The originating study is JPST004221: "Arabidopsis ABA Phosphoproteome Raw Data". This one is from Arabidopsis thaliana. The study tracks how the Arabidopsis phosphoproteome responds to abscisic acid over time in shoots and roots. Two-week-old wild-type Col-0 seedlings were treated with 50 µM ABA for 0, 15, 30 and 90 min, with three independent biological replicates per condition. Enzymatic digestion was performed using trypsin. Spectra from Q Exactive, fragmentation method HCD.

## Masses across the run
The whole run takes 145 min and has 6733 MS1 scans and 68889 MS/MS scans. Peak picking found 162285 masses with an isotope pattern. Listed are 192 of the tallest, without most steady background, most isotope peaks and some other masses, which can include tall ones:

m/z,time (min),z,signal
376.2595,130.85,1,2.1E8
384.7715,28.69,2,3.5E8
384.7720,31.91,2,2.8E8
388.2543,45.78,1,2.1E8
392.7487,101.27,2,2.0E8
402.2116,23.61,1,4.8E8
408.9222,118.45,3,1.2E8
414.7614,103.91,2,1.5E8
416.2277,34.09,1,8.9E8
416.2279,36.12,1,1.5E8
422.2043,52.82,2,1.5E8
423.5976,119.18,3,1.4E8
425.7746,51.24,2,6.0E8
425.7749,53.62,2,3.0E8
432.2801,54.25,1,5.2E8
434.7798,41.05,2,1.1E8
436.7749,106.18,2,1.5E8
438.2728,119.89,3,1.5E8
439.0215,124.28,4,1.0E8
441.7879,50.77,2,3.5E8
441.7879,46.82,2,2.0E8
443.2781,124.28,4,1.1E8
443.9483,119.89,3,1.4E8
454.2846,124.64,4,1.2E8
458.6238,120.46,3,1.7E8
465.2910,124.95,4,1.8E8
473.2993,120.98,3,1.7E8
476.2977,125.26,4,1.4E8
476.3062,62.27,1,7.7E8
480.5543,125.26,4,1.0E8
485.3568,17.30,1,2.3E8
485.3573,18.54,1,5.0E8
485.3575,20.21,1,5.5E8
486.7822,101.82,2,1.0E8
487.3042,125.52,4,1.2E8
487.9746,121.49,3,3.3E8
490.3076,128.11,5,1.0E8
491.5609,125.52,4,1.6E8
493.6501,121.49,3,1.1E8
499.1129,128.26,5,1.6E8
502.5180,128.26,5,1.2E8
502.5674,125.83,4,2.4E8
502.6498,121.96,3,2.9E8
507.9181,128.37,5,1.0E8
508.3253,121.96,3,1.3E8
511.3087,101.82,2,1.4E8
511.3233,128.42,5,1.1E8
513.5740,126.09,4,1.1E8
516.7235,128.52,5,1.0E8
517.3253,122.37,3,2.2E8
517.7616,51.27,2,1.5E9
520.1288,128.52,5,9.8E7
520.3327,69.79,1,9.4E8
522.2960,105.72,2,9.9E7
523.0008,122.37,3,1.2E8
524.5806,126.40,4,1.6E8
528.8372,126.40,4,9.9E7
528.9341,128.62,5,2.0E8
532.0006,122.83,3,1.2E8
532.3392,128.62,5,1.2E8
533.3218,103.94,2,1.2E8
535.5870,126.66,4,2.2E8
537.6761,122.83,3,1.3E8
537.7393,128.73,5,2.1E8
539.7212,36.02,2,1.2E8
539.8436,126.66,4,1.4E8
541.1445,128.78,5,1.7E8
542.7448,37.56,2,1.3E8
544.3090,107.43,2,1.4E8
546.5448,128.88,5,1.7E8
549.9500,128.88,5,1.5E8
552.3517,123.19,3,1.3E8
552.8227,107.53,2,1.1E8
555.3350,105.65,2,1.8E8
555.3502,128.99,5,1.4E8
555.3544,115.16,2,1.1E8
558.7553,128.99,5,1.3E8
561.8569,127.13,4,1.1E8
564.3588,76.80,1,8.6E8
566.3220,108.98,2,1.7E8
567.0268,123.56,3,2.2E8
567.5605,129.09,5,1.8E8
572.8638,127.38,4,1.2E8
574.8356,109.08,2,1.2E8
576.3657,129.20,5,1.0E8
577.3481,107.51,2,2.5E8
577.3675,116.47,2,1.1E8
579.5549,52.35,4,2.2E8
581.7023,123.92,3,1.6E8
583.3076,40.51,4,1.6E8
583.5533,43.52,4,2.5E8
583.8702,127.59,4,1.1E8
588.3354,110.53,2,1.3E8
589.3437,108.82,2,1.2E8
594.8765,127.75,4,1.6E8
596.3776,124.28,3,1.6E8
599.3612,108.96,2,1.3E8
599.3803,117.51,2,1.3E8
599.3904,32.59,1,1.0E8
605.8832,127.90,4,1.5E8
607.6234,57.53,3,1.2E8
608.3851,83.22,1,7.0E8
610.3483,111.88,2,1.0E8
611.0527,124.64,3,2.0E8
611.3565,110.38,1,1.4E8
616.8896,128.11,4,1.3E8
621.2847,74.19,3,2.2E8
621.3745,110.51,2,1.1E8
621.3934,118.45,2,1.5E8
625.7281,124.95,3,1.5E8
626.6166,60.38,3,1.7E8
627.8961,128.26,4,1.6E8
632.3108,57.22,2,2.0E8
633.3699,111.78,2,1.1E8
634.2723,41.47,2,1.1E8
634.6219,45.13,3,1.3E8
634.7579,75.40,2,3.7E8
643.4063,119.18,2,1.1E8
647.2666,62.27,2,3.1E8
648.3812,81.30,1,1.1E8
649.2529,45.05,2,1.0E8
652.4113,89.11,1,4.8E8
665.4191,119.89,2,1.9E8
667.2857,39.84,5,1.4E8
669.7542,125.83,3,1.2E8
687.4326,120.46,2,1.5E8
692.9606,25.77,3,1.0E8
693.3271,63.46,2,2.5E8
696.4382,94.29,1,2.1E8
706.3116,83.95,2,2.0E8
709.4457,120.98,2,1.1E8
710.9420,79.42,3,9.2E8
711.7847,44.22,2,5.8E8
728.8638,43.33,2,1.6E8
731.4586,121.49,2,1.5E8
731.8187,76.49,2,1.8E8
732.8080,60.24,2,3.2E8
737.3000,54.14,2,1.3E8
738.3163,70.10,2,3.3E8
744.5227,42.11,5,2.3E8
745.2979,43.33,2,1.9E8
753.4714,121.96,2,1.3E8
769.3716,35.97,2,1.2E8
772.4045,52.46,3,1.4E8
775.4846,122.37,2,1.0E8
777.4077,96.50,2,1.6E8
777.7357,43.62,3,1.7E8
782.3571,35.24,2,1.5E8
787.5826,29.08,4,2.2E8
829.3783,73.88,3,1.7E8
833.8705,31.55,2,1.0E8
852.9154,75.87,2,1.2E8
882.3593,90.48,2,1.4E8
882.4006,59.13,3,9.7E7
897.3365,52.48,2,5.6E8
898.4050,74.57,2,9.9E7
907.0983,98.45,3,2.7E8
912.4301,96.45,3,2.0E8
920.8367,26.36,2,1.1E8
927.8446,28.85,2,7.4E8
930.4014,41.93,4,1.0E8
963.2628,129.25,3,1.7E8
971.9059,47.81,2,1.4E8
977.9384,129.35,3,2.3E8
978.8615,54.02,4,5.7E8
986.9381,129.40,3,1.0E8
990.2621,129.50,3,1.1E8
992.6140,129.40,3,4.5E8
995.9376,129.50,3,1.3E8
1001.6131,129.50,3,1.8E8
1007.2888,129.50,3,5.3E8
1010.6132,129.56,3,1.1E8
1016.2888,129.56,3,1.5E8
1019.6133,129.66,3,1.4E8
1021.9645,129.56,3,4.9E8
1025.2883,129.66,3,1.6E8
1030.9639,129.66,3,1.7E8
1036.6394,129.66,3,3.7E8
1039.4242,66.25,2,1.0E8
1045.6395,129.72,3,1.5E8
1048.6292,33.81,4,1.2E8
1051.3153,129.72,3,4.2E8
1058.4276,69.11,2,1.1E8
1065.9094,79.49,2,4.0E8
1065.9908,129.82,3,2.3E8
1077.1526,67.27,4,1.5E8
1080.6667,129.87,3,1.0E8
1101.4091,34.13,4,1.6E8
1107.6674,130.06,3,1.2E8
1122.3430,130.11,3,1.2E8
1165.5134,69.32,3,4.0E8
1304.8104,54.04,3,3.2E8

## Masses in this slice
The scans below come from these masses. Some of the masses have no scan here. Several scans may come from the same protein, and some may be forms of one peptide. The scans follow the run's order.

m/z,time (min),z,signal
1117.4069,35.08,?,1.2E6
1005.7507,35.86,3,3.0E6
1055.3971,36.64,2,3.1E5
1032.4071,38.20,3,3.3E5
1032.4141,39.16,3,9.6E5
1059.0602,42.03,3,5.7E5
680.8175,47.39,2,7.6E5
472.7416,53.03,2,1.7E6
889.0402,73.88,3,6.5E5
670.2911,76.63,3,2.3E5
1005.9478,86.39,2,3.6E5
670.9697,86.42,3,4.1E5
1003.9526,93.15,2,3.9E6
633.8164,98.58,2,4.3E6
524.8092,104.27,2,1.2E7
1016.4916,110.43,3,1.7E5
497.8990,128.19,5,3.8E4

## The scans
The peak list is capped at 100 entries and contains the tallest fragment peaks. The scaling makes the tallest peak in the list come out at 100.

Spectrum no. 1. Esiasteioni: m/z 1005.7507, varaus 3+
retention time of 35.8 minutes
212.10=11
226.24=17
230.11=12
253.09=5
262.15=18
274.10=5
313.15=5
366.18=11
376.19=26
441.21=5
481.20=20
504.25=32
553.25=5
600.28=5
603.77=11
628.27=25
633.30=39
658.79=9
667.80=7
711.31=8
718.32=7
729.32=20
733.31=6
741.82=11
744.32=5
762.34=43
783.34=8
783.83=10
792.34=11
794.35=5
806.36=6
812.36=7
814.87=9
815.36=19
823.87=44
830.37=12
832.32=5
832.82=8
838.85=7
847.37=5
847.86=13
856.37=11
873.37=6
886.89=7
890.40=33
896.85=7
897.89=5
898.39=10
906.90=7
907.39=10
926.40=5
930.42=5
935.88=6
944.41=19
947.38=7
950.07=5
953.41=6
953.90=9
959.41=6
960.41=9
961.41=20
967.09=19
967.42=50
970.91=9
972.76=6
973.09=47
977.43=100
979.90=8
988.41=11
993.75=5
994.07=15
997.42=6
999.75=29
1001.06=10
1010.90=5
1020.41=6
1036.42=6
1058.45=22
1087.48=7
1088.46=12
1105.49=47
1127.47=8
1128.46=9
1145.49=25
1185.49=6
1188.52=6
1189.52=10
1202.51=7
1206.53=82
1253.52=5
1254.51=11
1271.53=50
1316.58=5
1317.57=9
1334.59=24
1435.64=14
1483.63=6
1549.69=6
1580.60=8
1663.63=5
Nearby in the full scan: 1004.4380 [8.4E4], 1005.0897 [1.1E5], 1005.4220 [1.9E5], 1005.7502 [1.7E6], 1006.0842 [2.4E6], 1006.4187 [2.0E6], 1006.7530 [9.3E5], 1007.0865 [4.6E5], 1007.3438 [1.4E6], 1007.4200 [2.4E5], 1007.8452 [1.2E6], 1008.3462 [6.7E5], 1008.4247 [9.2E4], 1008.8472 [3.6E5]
Possible sequences:
1. LDHDFTTNNSGS[Phospho]PNTQTQSQEEQNSR 0.99
Peak identities:
212.10  internal PN
230.11  internal TQ
253.09  internal DH
262.15  y2
313.15  internal PNT
366.18  b3
376.19  y3
441.21  internal PNTQ
481.20  b4
504.25  y4
553.25  y9++
600.28  a5
603.77  y10++
628.27  b5
633.30  y5
658.79  y11-H2O++
667.80  y11++
711.31  b6-H2O
718.32  y12++
729.32  b6
741.82  b14-H3PO4++
744.32  y6-H2O
762.34  y6
792.34  b15-H3PO4++
812.36  b7-H2O
814.87  y14-H2O++
815.36  y14-NH3++
823.87  y14++
830.37  b7
832.32  b15-H2O++
832.82  b15-NH3++
856.37  b16-H3PO4++
873.37  y7-NH3
886.89  y16-H3PO4++
890.40  y7
896.85  b16-NH3++
906.90  b17-H3PO4++
907.39  b17-H3PO4++ iso1
926.40  b8-H2O
930.42  y17-H3PO4++
935.88  y16++
944.41  b8
947.38  b17-NH3++
959.41  y8-H2O
960.41  y8-NH3
970.91  b18-H3PO4++
973.09  prec-H3PO4+++
977.43  y8
999.75  prec-H2O+++
1010.90  b18-H2O++
1036.42  y18++
1058.45  b9
1087.48  y9-H2O
1088.46  y9-NH3
1105.49  y9
1128.46  b10-NH3
1145.49  b10
1188.52  y10-H2O
1189.52  y10-NH3
1202.51  b11
1206.53  y10
1271.53  b12-H3PO4
1316.58  y11-H2O
1317.57  y11-NH3
1334.59  y11
1435.64  y12
1549.69  y13
1580.60  b14
1663.63  b15-H2O

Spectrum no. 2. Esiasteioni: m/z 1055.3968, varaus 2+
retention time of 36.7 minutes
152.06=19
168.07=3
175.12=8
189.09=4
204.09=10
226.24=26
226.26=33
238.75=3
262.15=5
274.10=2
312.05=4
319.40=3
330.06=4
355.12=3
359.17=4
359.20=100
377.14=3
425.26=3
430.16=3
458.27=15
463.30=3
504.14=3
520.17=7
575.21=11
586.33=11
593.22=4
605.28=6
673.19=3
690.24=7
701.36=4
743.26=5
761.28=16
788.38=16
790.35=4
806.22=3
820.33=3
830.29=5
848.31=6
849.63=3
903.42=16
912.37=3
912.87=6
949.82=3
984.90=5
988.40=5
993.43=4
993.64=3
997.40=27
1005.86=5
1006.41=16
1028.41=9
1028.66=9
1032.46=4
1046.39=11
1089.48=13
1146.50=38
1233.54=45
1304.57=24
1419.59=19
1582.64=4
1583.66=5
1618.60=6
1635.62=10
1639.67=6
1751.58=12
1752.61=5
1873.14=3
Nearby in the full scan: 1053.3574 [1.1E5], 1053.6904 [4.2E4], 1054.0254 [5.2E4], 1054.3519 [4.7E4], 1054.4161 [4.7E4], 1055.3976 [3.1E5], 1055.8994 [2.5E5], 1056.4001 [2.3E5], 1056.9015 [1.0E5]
Possible sequences:
1. STS[Phospho]DGYDASGGEDSDQVPSR 0.95
Peak identities:
175.12  y1
189.09  b2
262.15  y2
274.10  internal DAS
359.20  y3
430.16  b5-H3PO4
458.27  y4
586.33  y5
593.22  b6-H3PO4
673.19  b6-H2O
701.36  y6
788.38  y7
806.22  b7
820.33  y16++
903.42  y8
912.37  y18-H3PO4++
912.87  y18-H3PO4++ iso1
1006.41  prec-H3PO4++
1032.46  y9
1046.39  prec-H2O++
1089.48  y10
1146.50  y11
1233.54  y12
1304.57  y13
1419.59  y14
1582.64  y15
1583.66  y15 iso1
1639.67  y16
1751.58  b17

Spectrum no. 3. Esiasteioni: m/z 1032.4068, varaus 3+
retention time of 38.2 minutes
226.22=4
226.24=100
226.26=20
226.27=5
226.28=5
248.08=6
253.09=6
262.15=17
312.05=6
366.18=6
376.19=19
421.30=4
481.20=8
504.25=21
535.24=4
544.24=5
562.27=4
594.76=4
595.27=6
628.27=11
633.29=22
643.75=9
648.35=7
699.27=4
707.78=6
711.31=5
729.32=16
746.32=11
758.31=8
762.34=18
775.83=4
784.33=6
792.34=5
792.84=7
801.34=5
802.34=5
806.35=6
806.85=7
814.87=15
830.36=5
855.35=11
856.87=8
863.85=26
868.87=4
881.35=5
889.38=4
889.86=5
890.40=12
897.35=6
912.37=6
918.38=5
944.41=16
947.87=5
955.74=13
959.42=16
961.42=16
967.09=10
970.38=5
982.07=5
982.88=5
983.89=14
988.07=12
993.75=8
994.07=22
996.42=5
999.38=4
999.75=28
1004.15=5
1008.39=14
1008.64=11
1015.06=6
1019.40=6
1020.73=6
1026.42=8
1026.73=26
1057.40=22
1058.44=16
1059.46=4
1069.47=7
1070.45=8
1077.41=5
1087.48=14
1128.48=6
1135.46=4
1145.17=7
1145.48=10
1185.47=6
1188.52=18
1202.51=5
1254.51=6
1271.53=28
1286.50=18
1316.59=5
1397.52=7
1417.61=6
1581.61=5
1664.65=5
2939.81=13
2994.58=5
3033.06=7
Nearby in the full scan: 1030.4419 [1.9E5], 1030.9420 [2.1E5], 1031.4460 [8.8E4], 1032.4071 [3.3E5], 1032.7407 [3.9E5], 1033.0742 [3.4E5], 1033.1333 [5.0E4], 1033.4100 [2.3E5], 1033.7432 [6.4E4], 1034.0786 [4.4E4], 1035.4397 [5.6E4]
Against scan 1, the neutral mass is about 79.97 Da heavier. Shared peaks include that scan's b10, b11, y2, y3, y4, y5, y6 and y7. Moved by the same mass, divided by the ion's charge: scan 1's y8 to 1057.40, y9 to 1185.47, y10 to 1286.50, y10++ to 643.75, y11++ to 707.78.
Possible sequences:
1. LDHDFTTNNSGS[Phospho]PNTQTQS[Phospho]QEEQNSR 0.99
Peak identities:
253.09  internal DH
262.15  y2
366.18  b3
376.19  y3
481.20  b4
504.25  y4
544.24  y9-H3PO4++
594.76  y10-H3PO4++
628.27  b5
633.29  y5
643.75  y10++
699.27  y11-NH3++
707.78  y11++
711.31  b6-H2O
729.32  b6
758.31  y12++
762.34  y6
792.34  b15-H3PO4++
792.84  b15-H3PO4++ iso1
814.87  y14-H3PO4++
830.36  b7
855.35  y14-NH3++
863.85  y14++
890.40  y7
944.41  b8
959.42  y8-H3PO4
970.38  y17-H3PO4++
999.75  prec-H3PO4+++
1026.42  prec-H2O+++
1026.73  prec-NH3+++
1057.40  y8
1058.44  b9
1087.48  y9-H3PO4
1128.48  b10-NH3
1145.48  b10
1185.47  y9
1188.52  y10-H3PO4
1202.51  b11
1271.53  b12-H3PO4
1286.50  y10
1316.59  y11-H3PO4
1397.52  y11-NH3
1417.61  y12-H3PO4
1664.65  b15-NH3

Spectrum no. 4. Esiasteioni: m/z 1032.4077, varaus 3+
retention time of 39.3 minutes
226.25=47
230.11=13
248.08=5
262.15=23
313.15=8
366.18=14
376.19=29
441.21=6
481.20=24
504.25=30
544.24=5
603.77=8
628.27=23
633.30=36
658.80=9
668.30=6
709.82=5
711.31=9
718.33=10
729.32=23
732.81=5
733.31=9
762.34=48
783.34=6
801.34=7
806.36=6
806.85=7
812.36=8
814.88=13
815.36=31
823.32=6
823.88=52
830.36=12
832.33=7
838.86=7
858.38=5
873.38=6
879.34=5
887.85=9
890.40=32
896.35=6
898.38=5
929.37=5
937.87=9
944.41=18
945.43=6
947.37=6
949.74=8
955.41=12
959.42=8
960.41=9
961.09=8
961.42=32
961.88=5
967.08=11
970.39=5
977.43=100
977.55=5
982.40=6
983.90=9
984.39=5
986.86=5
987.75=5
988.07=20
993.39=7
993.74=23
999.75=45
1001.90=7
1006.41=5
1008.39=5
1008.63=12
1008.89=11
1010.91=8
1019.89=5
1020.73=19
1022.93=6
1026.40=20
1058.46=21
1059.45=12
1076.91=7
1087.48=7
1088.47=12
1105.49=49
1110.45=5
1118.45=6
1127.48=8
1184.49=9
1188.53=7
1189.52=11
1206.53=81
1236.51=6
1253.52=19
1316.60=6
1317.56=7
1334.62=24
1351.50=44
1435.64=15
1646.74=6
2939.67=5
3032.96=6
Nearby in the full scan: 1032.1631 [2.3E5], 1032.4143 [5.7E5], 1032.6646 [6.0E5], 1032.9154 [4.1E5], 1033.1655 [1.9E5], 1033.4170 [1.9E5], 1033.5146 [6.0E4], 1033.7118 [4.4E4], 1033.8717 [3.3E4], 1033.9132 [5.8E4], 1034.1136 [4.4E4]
Same precursor as scan 3. A modification may sit on another residue here, which would move the fragments between the two sites. The peaks in common include that scan's b8, b9, y2, y3, y4, y5, y6 and y7.
Possible sequences:
1. LDHDFTTNNS[Phospho]GS[Phospho]PNTQTQSQEEQNSR 0.99
Peak identities:
230.11  internal TQ
262.15  y2
313.15  internal PNT
366.18  b3
376.19  y3
441.21  internal PNTQ
481.20  b4
504.25  y4
544.24  y9-H2O++
603.77  y10++
628.27  b5
633.30  y5
658.80  y11-H2O++
709.82  y12-NH3++
711.31  b6-H2O
718.33  y12++
729.32  b6
762.34  y6
812.36  b7-H2O
815.36  y14-NH3++
823.88  y14++
830.36  b7
858.38  y15-H3PO4++
873.38  y7-NH3
890.40  y7
896.35  b16-H3PO4++
944.41  b8
959.42  y8-H2O
970.39  y17-H3PO4++
977.43  y8
986.86  b17-H2O++
999.75  prec-H3PO4+++
1010.91  b18-H3PO4++
1026.40  prec-H2O+++
1058.46  b9
1087.48  y9-H2O
1088.47  y9-NH3
1105.49  y9
1118.45  b20-H3PO4++
1127.48  b10-H3PO4
1184.49  b11-H3PO4
1188.53  y10-H2O
1189.52  y10-NH3
1206.53  y10
1317.56  y11-NH3
1351.50  b12-H3PO4
1435.64  y12
1646.74  y14

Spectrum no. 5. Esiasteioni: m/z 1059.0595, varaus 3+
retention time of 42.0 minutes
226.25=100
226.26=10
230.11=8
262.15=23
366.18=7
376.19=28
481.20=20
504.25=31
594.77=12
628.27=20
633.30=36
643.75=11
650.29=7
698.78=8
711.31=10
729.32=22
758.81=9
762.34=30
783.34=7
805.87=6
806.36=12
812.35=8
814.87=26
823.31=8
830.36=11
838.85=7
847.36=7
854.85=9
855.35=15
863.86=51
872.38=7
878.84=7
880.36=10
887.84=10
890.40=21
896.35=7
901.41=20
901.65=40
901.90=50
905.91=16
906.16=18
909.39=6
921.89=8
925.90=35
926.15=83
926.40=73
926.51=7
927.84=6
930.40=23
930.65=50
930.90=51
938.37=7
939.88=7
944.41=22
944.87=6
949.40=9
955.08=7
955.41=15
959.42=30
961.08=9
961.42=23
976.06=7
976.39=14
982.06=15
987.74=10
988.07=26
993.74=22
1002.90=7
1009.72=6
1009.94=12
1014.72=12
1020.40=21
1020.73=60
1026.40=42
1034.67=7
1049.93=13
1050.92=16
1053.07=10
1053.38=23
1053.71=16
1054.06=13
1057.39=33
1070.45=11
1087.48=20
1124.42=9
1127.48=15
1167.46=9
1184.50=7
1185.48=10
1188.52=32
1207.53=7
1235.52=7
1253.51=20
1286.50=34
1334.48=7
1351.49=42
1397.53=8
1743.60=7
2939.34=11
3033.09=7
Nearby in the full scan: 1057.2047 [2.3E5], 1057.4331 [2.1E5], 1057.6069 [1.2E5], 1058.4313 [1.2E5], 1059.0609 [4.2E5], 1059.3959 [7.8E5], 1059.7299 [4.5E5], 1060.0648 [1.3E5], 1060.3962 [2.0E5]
Relative to scan 4, the neutral mass is about 79.96 Da heavier. Shared peaks include that scan's b6, b8, y2, y3, y4, y5, y6 and y7. Shifted by that mass, divided by the ion's charge: that scan's y8 to 1057.39, y10 to 1286.50, y10++ to 643.75, y14++ to 863.86.
Possible sequences:
1. LDHDFTTNNS[Phospho]GS[Phospho]PNTQTQS[Phospho]QEEQNSR 0.90
Peak identities:
230.11  internal TQ
262.15  y2
366.18  b3
376.19  y3
481.20  b4
504.25  y4
594.77  y10-H3PO4++
628.27  b5
633.30  y5
643.75  y10++
698.78  y11-H2O++
711.31  b6-H2O
729.32  b6
762.34  y6
812.35  b7-H2O
814.87  y14-H3PO4++
854.85  y14-H2O++
855.35  y14-NH3++
863.86  y14++
872.38  y7-H2O
890.40  y7
896.35  b16-H3PO4++
926.40  b8-H2O
944.41  b8
959.42  y8-H3PO4
1026.40  prec-H3PO4+++
1053.38  prec-NH3+++
1057.39  y8
1087.48  y9-H3PO4
1124.42  y19-H3PO4++
1127.48  b10-H3PO4
1184.50  b11-H3PO4
1188.52  y10-H3PO4
1286.50  y10
1351.49  b12-H3PO4
1397.53  y11-NH3
1743.60  b15-H2O

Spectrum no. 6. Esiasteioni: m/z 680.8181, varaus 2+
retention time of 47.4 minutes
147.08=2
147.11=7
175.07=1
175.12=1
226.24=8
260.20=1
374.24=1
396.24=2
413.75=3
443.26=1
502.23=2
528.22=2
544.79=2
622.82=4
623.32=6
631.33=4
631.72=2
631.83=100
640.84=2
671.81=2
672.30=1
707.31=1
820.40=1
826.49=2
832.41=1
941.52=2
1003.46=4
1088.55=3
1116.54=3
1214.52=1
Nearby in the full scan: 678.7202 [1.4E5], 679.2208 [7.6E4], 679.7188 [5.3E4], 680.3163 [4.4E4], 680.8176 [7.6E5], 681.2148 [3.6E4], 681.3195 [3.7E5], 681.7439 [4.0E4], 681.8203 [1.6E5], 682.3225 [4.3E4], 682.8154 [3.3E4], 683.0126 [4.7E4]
Possible sequences:
1. SSFDNRLS[Phospho]NIK 0.99
Peak identities:
147.08  a2
147.11  y1
175.07  b2
260.20  y2
374.24  y3
413.75  y7-H3PO4++
443.26  y4-H3PO4
502.23  b9-H3PO4++
544.79  y9-H3PO4++
631.83  prec-H3PO4++
671.81  prec-H2O++
672.30  prec-NH3++
707.31  b6
820.40  b7
826.49  y7-H3PO4
941.52  y8-H3PO4
1003.46  b9-H3PO4
1116.54  b10-H3PO4
1214.52  b10

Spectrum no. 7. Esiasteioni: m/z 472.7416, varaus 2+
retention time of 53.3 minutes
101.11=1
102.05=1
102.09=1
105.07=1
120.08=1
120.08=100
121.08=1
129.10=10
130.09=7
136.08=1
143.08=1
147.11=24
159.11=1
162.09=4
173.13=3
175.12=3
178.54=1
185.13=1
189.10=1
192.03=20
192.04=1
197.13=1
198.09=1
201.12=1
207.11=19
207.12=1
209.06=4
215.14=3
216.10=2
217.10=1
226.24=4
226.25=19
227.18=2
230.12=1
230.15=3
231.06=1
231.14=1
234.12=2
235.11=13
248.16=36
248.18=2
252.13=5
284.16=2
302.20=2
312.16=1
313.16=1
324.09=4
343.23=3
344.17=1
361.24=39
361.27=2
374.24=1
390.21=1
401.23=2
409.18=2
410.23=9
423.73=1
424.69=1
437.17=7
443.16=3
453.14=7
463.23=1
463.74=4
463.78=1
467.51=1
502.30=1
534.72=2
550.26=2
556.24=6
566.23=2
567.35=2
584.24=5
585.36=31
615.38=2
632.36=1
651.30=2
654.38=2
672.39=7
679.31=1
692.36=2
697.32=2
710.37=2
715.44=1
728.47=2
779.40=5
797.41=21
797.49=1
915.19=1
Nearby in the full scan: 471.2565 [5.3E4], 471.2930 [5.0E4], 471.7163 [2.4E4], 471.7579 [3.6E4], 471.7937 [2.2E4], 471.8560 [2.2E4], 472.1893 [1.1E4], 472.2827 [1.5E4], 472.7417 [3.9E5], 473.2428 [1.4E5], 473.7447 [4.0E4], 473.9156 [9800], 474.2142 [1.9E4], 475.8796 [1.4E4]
Possible sequences: none found

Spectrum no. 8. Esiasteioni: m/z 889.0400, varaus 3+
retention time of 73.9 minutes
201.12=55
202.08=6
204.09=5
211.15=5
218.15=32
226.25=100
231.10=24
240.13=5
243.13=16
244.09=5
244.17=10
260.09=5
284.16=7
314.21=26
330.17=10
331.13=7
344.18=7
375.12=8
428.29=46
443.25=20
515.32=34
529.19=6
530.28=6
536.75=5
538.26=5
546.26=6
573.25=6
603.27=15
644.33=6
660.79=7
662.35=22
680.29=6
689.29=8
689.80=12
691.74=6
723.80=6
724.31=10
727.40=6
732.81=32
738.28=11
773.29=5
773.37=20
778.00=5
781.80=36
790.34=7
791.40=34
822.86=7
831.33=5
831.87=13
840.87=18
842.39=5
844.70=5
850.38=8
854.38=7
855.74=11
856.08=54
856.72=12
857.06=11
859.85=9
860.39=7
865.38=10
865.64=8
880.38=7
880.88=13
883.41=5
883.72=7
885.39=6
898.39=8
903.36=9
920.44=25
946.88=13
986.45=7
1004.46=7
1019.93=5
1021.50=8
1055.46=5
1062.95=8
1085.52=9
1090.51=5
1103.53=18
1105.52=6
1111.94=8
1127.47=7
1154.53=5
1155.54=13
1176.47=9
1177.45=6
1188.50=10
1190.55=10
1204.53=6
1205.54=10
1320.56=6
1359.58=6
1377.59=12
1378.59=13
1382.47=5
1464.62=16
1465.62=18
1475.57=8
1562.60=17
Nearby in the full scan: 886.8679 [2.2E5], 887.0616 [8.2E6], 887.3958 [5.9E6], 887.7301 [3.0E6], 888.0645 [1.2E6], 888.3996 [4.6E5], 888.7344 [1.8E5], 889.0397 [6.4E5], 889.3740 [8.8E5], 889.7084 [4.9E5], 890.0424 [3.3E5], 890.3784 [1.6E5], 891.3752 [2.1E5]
Possible sequences:
1. SLLESNESSGVSGDDS[Phospho]TEEM[Oxidation]SPLAK 0.95
Peak identities:
201.12  b2
202.08  internal SN
211.15  internal PL
218.15  y2
231.10  internal TE
243.13  internal LE
244.09  internal NE
260.09  internal SGD
314.21  b3
330.17  internal LES
331.13  internal ESN
375.12  internal SGDD
428.29  y4
443.25  b4
515.32  y5
530.28  b5
603.27  y11-H3PO4++
644.33  b6
660.79  y12-H3PO4++
662.35  y6
689.29  y13-H3PO4++
689.80  y13-H3PO4++ iso1
727.40  y7-CH4SO
732.81  y14-H3PO4++
738.28  y13++
773.29  y14-NH3++
773.37  b7
781.80  y14++
791.40  y7
831.33  y15++
842.39  b8-H2O
854.38  y17-H3PO4++
859.85  y16++
860.39  b8
903.36  y17++
920.44  y8
946.88  y18++
986.45  b10-H2O
1004.46  b10
1021.50  y9
1062.95  y21-H3PO4++
1085.52  b11-H2O
1090.51  y10-H3PO4
1103.53  b11
1111.94  y21++
1127.47  y22-H3PO4++
1176.47  y22++
1188.50  y10
1190.55  b12
1205.54  y11-H3PO4
1320.56  y12-H3PO4
1377.59  y13-H3PO4
1378.59  y13-H3PO4 iso1
1464.62  y14-H3PO4
1465.62  y14-H3PO4 iso1
1475.57  y13
1562.60  y14

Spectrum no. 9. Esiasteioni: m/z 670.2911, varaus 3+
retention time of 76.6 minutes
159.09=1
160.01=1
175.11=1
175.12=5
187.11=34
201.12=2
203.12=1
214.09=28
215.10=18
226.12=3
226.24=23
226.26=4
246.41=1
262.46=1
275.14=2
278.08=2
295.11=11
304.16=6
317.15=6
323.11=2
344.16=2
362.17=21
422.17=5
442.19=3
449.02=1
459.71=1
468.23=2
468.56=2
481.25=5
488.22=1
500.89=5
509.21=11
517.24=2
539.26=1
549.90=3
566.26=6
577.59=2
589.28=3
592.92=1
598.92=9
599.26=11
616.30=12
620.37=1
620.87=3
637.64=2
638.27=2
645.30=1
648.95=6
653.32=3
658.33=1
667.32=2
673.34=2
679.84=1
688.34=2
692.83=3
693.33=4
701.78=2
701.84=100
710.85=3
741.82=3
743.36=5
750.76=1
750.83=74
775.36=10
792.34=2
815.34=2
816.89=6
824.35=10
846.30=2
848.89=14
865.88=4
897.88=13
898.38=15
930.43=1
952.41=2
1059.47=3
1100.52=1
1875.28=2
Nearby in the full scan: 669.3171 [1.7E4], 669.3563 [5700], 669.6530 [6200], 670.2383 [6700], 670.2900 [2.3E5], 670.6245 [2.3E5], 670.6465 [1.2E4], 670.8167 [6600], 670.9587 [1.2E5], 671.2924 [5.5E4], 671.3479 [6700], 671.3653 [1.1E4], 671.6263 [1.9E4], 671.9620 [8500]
Possible sequences:
1. DVFM[Oxidation]PQTDEVFGRS[Phospho]ER 0.99
Peak identities:
175.12  y1
187.11  a2
215.10  b2
226.12  internal PQ
295.11  internal FM[Oxidation]
304.16  y2
344.16  b3-H2O
362.17  b3
442.19  internal PQTD
481.25  y8-H3PO4++
509.21  b4
549.90  y13+++
589.28  y10-H3PO4++
598.92  y14+++
599.26  y14+++ iso1
638.27  y10++
648.95  prec-CH4SO+++
653.32  y11-H3PO4++
701.84  y12-H3PO4++
741.82  y12-H2O++
750.83  y12++
775.36  y13-H3PO4++
815.34  y13-H2O++
824.35  y13++
848.89  y14-H3PO4++
865.88  y14-CH4SO++
897.88  y14++
898.38  y14++ iso1
930.43  y7
1059.47  y8

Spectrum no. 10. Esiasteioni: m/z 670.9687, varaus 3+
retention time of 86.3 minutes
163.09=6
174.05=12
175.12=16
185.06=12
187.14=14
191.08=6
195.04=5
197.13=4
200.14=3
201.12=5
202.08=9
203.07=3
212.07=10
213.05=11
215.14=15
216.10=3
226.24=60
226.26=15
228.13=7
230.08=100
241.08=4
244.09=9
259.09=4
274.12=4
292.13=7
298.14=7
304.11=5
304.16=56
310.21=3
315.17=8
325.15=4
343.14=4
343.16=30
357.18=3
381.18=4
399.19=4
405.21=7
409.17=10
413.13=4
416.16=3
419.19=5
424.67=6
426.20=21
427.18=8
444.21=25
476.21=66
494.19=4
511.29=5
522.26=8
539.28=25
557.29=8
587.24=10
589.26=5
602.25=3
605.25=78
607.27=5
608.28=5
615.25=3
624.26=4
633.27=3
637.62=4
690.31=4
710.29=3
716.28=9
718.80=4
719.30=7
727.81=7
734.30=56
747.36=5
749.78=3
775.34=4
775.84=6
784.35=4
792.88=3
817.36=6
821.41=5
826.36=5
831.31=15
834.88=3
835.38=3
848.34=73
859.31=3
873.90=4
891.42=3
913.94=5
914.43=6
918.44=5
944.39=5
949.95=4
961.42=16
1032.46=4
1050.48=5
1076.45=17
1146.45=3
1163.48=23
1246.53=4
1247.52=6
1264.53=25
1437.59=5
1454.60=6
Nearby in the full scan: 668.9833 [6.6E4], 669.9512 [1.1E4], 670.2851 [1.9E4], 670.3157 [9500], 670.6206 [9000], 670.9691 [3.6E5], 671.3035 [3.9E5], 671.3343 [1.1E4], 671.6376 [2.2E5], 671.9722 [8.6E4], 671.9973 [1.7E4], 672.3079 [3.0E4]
Possible sequences:
1. DNLTLW[Trp->Kynurenin]TSDLNEEGDER 0.90
Peak identities:
175.12  y1
185.06  internal SD-H2O
187.14  internal LT-CO
197.13  internal LT-H2O
200.14  internal NL-CO
202.08  a2
203.07  internal SD
212.07  b2-H2O
213.05  b2-NH3
215.14  internal LT
216.10  internal NE-CO
228.13  internal NL
230.08  b2
241.08  internal EE-H2O
244.09  internal NE
259.09  internal EE
274.12  internal W[Trp->Kynurenin]T-H2O
292.13  internal W[Trp->Kynurenin]T
304.11  internal TSD
304.16  y2
315.17  a3
325.15  b3-H2O
343.16  b3
357.18  internal LNE
405.21  internal TLW[Trp->Kynurenin]
416.16  y7-NH3++
419.19  y3
424.67  y7++
426.20  b4-H2O
427.18  b4-NH3
444.21  b4
476.21  y4
494.19  internal W[Trp->Kynurenin]TSD
539.28  b5-H2O
557.29  b5
587.24  y5-H2O
605.25  y5
624.26  y11-NH3++
716.28  y6-H2O
718.80  y12-H2O++
719.30  y12-NH3++
727.81  y12++
734.30  y6
747.36  b6
775.34  y13-H2O++
775.84  y13-H2O++ iso1
784.35  y13++
826.36  y14-NH3++
831.31  y7-NH3
848.34  y7
891.42  y15++
944.39  y8-NH3
961.42  y8
1032.46  b9-H2O
1050.48  b9
1076.45  y9
1146.45  y10-NH3
1163.48  y10
1246.53  y11-H2O
1264.53  y11
1454.60  y12

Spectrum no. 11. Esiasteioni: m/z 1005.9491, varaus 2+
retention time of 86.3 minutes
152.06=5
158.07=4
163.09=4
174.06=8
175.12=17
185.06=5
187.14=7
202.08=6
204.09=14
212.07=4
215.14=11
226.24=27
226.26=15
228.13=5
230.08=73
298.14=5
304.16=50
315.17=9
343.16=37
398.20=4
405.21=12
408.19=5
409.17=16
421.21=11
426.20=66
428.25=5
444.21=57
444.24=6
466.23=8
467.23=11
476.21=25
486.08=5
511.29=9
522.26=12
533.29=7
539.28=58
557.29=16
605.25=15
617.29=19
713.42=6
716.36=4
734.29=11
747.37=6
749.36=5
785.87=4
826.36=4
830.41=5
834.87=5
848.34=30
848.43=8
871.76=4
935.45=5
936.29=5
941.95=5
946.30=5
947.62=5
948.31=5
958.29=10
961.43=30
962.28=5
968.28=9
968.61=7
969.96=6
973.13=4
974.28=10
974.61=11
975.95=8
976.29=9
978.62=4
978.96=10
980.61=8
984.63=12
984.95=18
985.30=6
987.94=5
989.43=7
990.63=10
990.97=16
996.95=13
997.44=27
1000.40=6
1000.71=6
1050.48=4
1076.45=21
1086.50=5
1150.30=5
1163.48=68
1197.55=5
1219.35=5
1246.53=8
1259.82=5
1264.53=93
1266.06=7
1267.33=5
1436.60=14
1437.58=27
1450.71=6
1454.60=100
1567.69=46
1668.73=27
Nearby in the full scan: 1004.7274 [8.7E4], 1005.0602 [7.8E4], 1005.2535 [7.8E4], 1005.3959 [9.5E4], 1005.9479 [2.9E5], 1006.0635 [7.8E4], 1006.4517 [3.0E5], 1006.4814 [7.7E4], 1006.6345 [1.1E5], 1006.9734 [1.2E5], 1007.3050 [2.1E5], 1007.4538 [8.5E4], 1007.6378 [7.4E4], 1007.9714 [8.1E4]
Same neutral mass as scan 10, in a different charge state and at about the same time. Recurring here: that scan's y5, y6, y7, y8, y9, y10, y11 and y12.
Possible sequences:
1. DNLTLW[Trp->Kynurenin]TSDLNEEGDER 0.90
Peak identities:
175.12  y1
187.14  internal LT-CO
202.08  a2
212.07  b2-H2O
215.14  internal LT
228.13  internal NL
230.08  b2
304.16  y2
315.17  a3
343.16  b3
405.21  internal TLW[Trp->Kynurenin]
426.20  b4-H2O
444.21  b4
476.21  y4
539.28  b5-H2O
557.29  b5
605.25  y5
734.29  y6
747.37  b6
826.36  y14-NH3++
830.41  b7-H2O
834.87  y14++
848.34  y7
935.45  b8
961.43  y8
996.95  prec-H2O++
997.44  prec-NH3++
1050.48  b9
1076.45  y9
1163.48  y10
1246.53  y11-H2O
1264.53  y11
1436.60  y12-H2O
1437.58  y12-NH3
1454.60  y12
1567.69  y13
1668.73  y14

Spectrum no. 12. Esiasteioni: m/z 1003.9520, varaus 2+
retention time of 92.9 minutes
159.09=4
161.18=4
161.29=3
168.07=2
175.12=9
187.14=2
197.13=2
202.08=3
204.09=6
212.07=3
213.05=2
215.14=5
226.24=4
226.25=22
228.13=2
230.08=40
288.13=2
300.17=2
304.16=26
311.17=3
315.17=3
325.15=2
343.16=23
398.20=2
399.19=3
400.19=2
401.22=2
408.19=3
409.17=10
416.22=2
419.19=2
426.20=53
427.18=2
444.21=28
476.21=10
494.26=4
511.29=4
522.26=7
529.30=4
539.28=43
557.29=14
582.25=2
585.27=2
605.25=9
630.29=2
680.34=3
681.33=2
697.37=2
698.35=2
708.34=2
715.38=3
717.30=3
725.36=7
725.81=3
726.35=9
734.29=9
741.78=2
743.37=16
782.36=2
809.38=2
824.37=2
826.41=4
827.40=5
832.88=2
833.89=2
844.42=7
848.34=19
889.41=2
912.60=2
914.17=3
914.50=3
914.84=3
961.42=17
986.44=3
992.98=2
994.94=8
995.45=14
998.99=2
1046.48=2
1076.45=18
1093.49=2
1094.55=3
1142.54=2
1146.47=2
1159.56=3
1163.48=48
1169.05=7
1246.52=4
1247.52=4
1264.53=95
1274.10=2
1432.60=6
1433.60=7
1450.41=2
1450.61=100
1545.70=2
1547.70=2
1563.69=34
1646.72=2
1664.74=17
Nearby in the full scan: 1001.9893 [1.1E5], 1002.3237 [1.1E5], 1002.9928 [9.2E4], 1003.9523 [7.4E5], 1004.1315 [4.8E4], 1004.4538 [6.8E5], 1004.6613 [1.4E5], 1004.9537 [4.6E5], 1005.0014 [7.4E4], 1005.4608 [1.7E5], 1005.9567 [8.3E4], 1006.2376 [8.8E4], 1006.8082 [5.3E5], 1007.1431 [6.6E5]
Against scan 11, the neutral mass is about 3.99 Da lighter. The peaks in common include scan 11's y4, y5, y6, y7, y8, y9, y10 and y11. Shifted by that mass: scan 11's b6 to 743.37, b9 to 1046.48, y12 to 1450.61, y13 to 1563.69, y14 to 1664.74.
Possible sequences:
1. DNLTLWTSDLNEEGDER 0.99
Peak identities:
159.09  W immonium
175.12  y1
187.14  internal LT-CO
197.13  internal LT-H2O
202.08  a2
212.07  b2-H2O
213.05  b2-NH3
215.14  internal LT
228.13  internal NL
230.08  b2
288.13  internal WT
300.17  internal LW
304.16  y2
315.17  a3
325.15  b3-H2O
343.16  b3
401.22  internal TLW
419.19  y3
426.20  b4-H2O
444.21  b4
476.21  y4
529.30  a5
539.28  b5-H2O
557.29  b5
605.25  y5
715.38  a6
717.30  y12-NH3++
725.36  b6-H2O
725.81  y12++
726.35  b6-NH3
734.29  y6
743.37  b6
782.36  y13++
826.41  b7-H2O
827.40  b7-NH3
832.88  y14++
844.42  b7
848.34  y7
889.41  y15++
961.42  y8
994.94  prec-H2O++
995.45  prec-H2O++ iso1
1046.48  b9
1076.45  y9
1142.54  b10-NH3
1159.56  b10
1163.48  y10
1246.52  y11-H2O
1247.52  y11-H2O iso1
1264.53  y11
1432.60  y12-H2O
1433.60  y12-H2O iso1
1450.61  y12
1545.70  y13-H2O
1563.69  y13
1646.72  y14-H2O
1664.74  y14

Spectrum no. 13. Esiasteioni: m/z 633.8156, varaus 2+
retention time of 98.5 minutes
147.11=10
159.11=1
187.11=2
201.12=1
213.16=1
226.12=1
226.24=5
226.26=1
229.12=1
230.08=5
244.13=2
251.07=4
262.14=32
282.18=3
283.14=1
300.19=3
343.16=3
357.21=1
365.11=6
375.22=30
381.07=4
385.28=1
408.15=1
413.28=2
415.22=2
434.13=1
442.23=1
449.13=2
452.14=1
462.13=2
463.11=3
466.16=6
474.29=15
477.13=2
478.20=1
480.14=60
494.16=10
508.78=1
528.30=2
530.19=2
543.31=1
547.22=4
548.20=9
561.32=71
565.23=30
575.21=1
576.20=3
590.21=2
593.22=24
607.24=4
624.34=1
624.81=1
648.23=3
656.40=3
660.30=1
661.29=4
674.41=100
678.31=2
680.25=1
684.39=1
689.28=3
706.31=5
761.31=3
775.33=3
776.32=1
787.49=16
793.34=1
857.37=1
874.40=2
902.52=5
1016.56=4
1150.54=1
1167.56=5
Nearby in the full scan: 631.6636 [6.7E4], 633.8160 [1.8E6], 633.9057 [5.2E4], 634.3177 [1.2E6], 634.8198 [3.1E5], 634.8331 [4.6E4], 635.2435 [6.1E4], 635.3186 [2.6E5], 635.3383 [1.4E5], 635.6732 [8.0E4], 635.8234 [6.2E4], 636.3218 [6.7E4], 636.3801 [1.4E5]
Possible sequences:
1. VC[Trioxidation]NDILSVIDK 0.90
Peak identities:
147.11  y1
159.11  internal SV-CO
187.11  internal SV
201.12  internal LS
213.16  internal VI
229.12  internal DI
230.08  internal ND
244.13  y2-H2O
251.07  b2
262.14  y2
282.18  internal LSV-H2O
300.19  internal LSV
343.16  internal NDI
357.21  y3-H2O
365.11  b3
375.22  y3
381.07  internal C[Trioxidation]ND
413.28  internal ILSV
415.22  internal SVID
452.14  a4
462.13  b4-H2O
463.11  b4-NH3
474.29  y4
480.14  b4
494.16  internal C[Trioxidation]NDI
508.78  y9++
543.31  y5-H2O
561.32  y5
565.23  a5
575.21  b5-H2O
576.20  b5-NH3
593.22  b5
624.81  prec-H2O++
656.40  y6-H2O
674.41  y6
678.31  a6
689.28  b6-NH3
706.31  b6
775.33  b7-H2O
776.32  b7-NH3
787.49  y7
793.34  b7
874.40  b8-H2O
902.52  y8
1016.56  y9
1150.54  y10-NH3
1167.56  y10

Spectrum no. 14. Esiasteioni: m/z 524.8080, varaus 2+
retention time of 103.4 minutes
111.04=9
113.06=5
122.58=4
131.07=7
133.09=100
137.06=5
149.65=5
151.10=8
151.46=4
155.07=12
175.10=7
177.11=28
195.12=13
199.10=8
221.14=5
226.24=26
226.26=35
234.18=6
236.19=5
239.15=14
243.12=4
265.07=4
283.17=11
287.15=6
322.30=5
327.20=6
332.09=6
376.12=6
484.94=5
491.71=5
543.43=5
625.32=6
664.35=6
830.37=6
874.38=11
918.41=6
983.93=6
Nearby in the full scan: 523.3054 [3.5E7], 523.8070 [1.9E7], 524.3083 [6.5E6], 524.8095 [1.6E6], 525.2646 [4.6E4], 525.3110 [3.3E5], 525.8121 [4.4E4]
Possible sequences: unidentified

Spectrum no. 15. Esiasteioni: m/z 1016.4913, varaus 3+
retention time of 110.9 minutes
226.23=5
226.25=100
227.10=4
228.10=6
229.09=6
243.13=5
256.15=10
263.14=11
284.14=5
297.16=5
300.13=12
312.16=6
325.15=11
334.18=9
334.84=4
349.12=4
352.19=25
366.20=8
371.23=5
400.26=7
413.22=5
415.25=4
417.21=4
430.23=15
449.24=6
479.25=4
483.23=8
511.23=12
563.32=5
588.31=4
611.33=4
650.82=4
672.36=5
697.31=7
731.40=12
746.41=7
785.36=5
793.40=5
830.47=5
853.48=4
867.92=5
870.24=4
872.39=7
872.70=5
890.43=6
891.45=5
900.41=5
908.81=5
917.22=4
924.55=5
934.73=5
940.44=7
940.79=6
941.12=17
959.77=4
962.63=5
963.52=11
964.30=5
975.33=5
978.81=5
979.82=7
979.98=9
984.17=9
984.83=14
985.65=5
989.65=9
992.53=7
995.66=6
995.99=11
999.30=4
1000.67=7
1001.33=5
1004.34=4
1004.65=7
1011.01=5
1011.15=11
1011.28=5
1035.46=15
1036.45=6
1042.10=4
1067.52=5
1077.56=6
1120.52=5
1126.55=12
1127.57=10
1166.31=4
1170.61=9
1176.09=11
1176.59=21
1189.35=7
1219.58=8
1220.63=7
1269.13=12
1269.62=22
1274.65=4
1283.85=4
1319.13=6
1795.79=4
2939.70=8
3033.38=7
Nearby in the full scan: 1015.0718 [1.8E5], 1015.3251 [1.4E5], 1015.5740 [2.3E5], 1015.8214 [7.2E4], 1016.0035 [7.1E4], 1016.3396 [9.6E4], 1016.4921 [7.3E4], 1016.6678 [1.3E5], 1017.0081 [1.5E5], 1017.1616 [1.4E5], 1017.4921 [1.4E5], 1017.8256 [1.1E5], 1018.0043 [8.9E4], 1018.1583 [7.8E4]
Possible sequences:
1. [Acetyl]-ANPWWVGNVAIGGVES[Phospho]PVTSSAPSLHHR 0.60
2. [Acetyl]-ANPWWVGNVAIGGVESPVTS[Phospho]SAPSLHHR 0.10
3. [Acetyl]-ANPWWVGNVAIGGVESPVTSS[Phospho]APSLHHR 0.10
4. [Acetyl]-ANPWWVGNVAIGGVESPVT[Phospho]SSAPSLHHR 0.05
Same sequence; the site is what is uncertain.
Peak identities, assuming the first:
228.10  b2
297.16  a3
325.15  b3
449.24  y3
483.23  a4
511.23  b4
697.31  b5
746.41  y6
793.40  y15-H3PO4++
940.79  y26+++
941.12  y26+++ iso1
978.81  y27+++
1077.56  y22-H3PO4++
1120.52  b10-NH3
1126.55  y22++
1176.09  y23++
1176.59  y23++ iso1
1269.13  y24++
1269.62  y24++ iso1

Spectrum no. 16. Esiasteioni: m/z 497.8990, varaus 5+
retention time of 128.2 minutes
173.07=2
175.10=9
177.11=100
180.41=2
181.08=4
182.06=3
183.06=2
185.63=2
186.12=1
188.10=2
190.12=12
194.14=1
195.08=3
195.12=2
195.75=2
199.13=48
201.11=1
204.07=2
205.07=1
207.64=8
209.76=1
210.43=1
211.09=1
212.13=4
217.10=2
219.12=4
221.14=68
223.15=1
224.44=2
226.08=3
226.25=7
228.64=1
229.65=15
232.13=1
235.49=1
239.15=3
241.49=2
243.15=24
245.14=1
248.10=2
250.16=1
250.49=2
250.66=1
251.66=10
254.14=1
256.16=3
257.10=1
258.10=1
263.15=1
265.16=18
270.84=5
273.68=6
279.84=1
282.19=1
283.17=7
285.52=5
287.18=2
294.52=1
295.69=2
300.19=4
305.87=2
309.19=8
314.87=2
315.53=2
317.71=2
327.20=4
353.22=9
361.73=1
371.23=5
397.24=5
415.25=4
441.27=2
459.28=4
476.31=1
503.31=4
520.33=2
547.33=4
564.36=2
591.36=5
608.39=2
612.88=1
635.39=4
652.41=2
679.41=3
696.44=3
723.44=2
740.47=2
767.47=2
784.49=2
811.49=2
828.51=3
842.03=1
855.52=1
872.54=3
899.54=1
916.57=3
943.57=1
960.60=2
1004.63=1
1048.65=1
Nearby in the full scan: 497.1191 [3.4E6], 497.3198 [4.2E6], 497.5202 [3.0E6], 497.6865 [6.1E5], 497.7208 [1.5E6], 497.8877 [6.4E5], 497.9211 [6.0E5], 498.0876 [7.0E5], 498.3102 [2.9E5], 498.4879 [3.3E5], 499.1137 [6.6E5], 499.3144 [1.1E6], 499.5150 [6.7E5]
Possible sequences:
1. TPTIVIVWSALLASIFSLLWVR 0.35
2. LGSIVSGIIDTITSQAVIVRVKSK via the M+1 peak 0.10
3. none of these 0.55
The evidence is split between these peptides.
Peak identities, assuming the first:
287.18  y4++

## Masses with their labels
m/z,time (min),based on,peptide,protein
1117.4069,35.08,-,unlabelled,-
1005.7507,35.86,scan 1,LDHDFTTNNSGS[Phospho]PNTQTQSQEEQNSR,AHL15
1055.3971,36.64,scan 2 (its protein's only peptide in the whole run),STS[Phospho]DGYDASGGEDSDQVPSR,PAT22 (rests on one peptide)
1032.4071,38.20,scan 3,LDHDFTTNNSGS[Phospho]PNTQTQS[Phospho]QEEQNSR,AHL15
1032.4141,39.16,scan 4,LDHDFTTNNS[Phospho]GS[Phospho]PNTQTQSQEEQNSR,AHL15
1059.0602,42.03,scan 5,LDHDFTTNNS[Phospho]GS[Phospho]PNTQTQS[Phospho]QEEQNSR,AHL15
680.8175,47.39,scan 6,SSFDNRLS[Phospho]NIK,EXO70F1
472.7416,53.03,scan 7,unlabelled,-
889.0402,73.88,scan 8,SLLESNESSGVSGDDS[Phospho]TEEM[Oxidation]SPLAK,EXO70F1
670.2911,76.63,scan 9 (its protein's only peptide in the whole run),DVFM[Oxidation]PQTDEVFGRS[Phospho]ER,ABCG39 (rests on one peptide)
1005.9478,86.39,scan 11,DNLTLW[Trp->Kynurenin]TSDLNEEGDER,GRF10
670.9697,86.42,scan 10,DNLTLW[Trp->Kynurenin]TSDLNEEGDER,GRF10
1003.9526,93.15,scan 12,DNLTLWTSDLNEEGDER,GRF10
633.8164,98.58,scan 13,VC[Trioxidation]NDILSVIDK,GRF10
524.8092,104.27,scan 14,unlabelled,-
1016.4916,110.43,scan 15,[Acetyl]-ANPWWVGNVAIGGVES[Phospho]PVTSSAPSLHHR (site uncertain),AHL15
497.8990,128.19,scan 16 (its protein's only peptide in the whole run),TPTIVIVWSALLASIFSLLWVR (only a guess),"CESA10, if the peptide is right (rests on one peptide)"

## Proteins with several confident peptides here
- Scans 1, 3, 4, 5 and 15: 2 peptides of AT-hook motif nuclear-localized protein 15 (AHL15, Q9M2S3). These scans cover residues 2-29 and 46-71 of its 310 residues.
- Scans 6 and 8: 2 peptides of Exocyst subunit Exo70 family protein (EXO70F1, F4K8Y6). These scans cover residues 52-62 and 457-481 of its 683 residues.
- Scans 10, 11, 12 and 13: 2 peptides of 14-3-3-like protein GF14 epsilon (GRF10, P48347). These scans cover residues 97-107 and 227-243 of its 254 residues.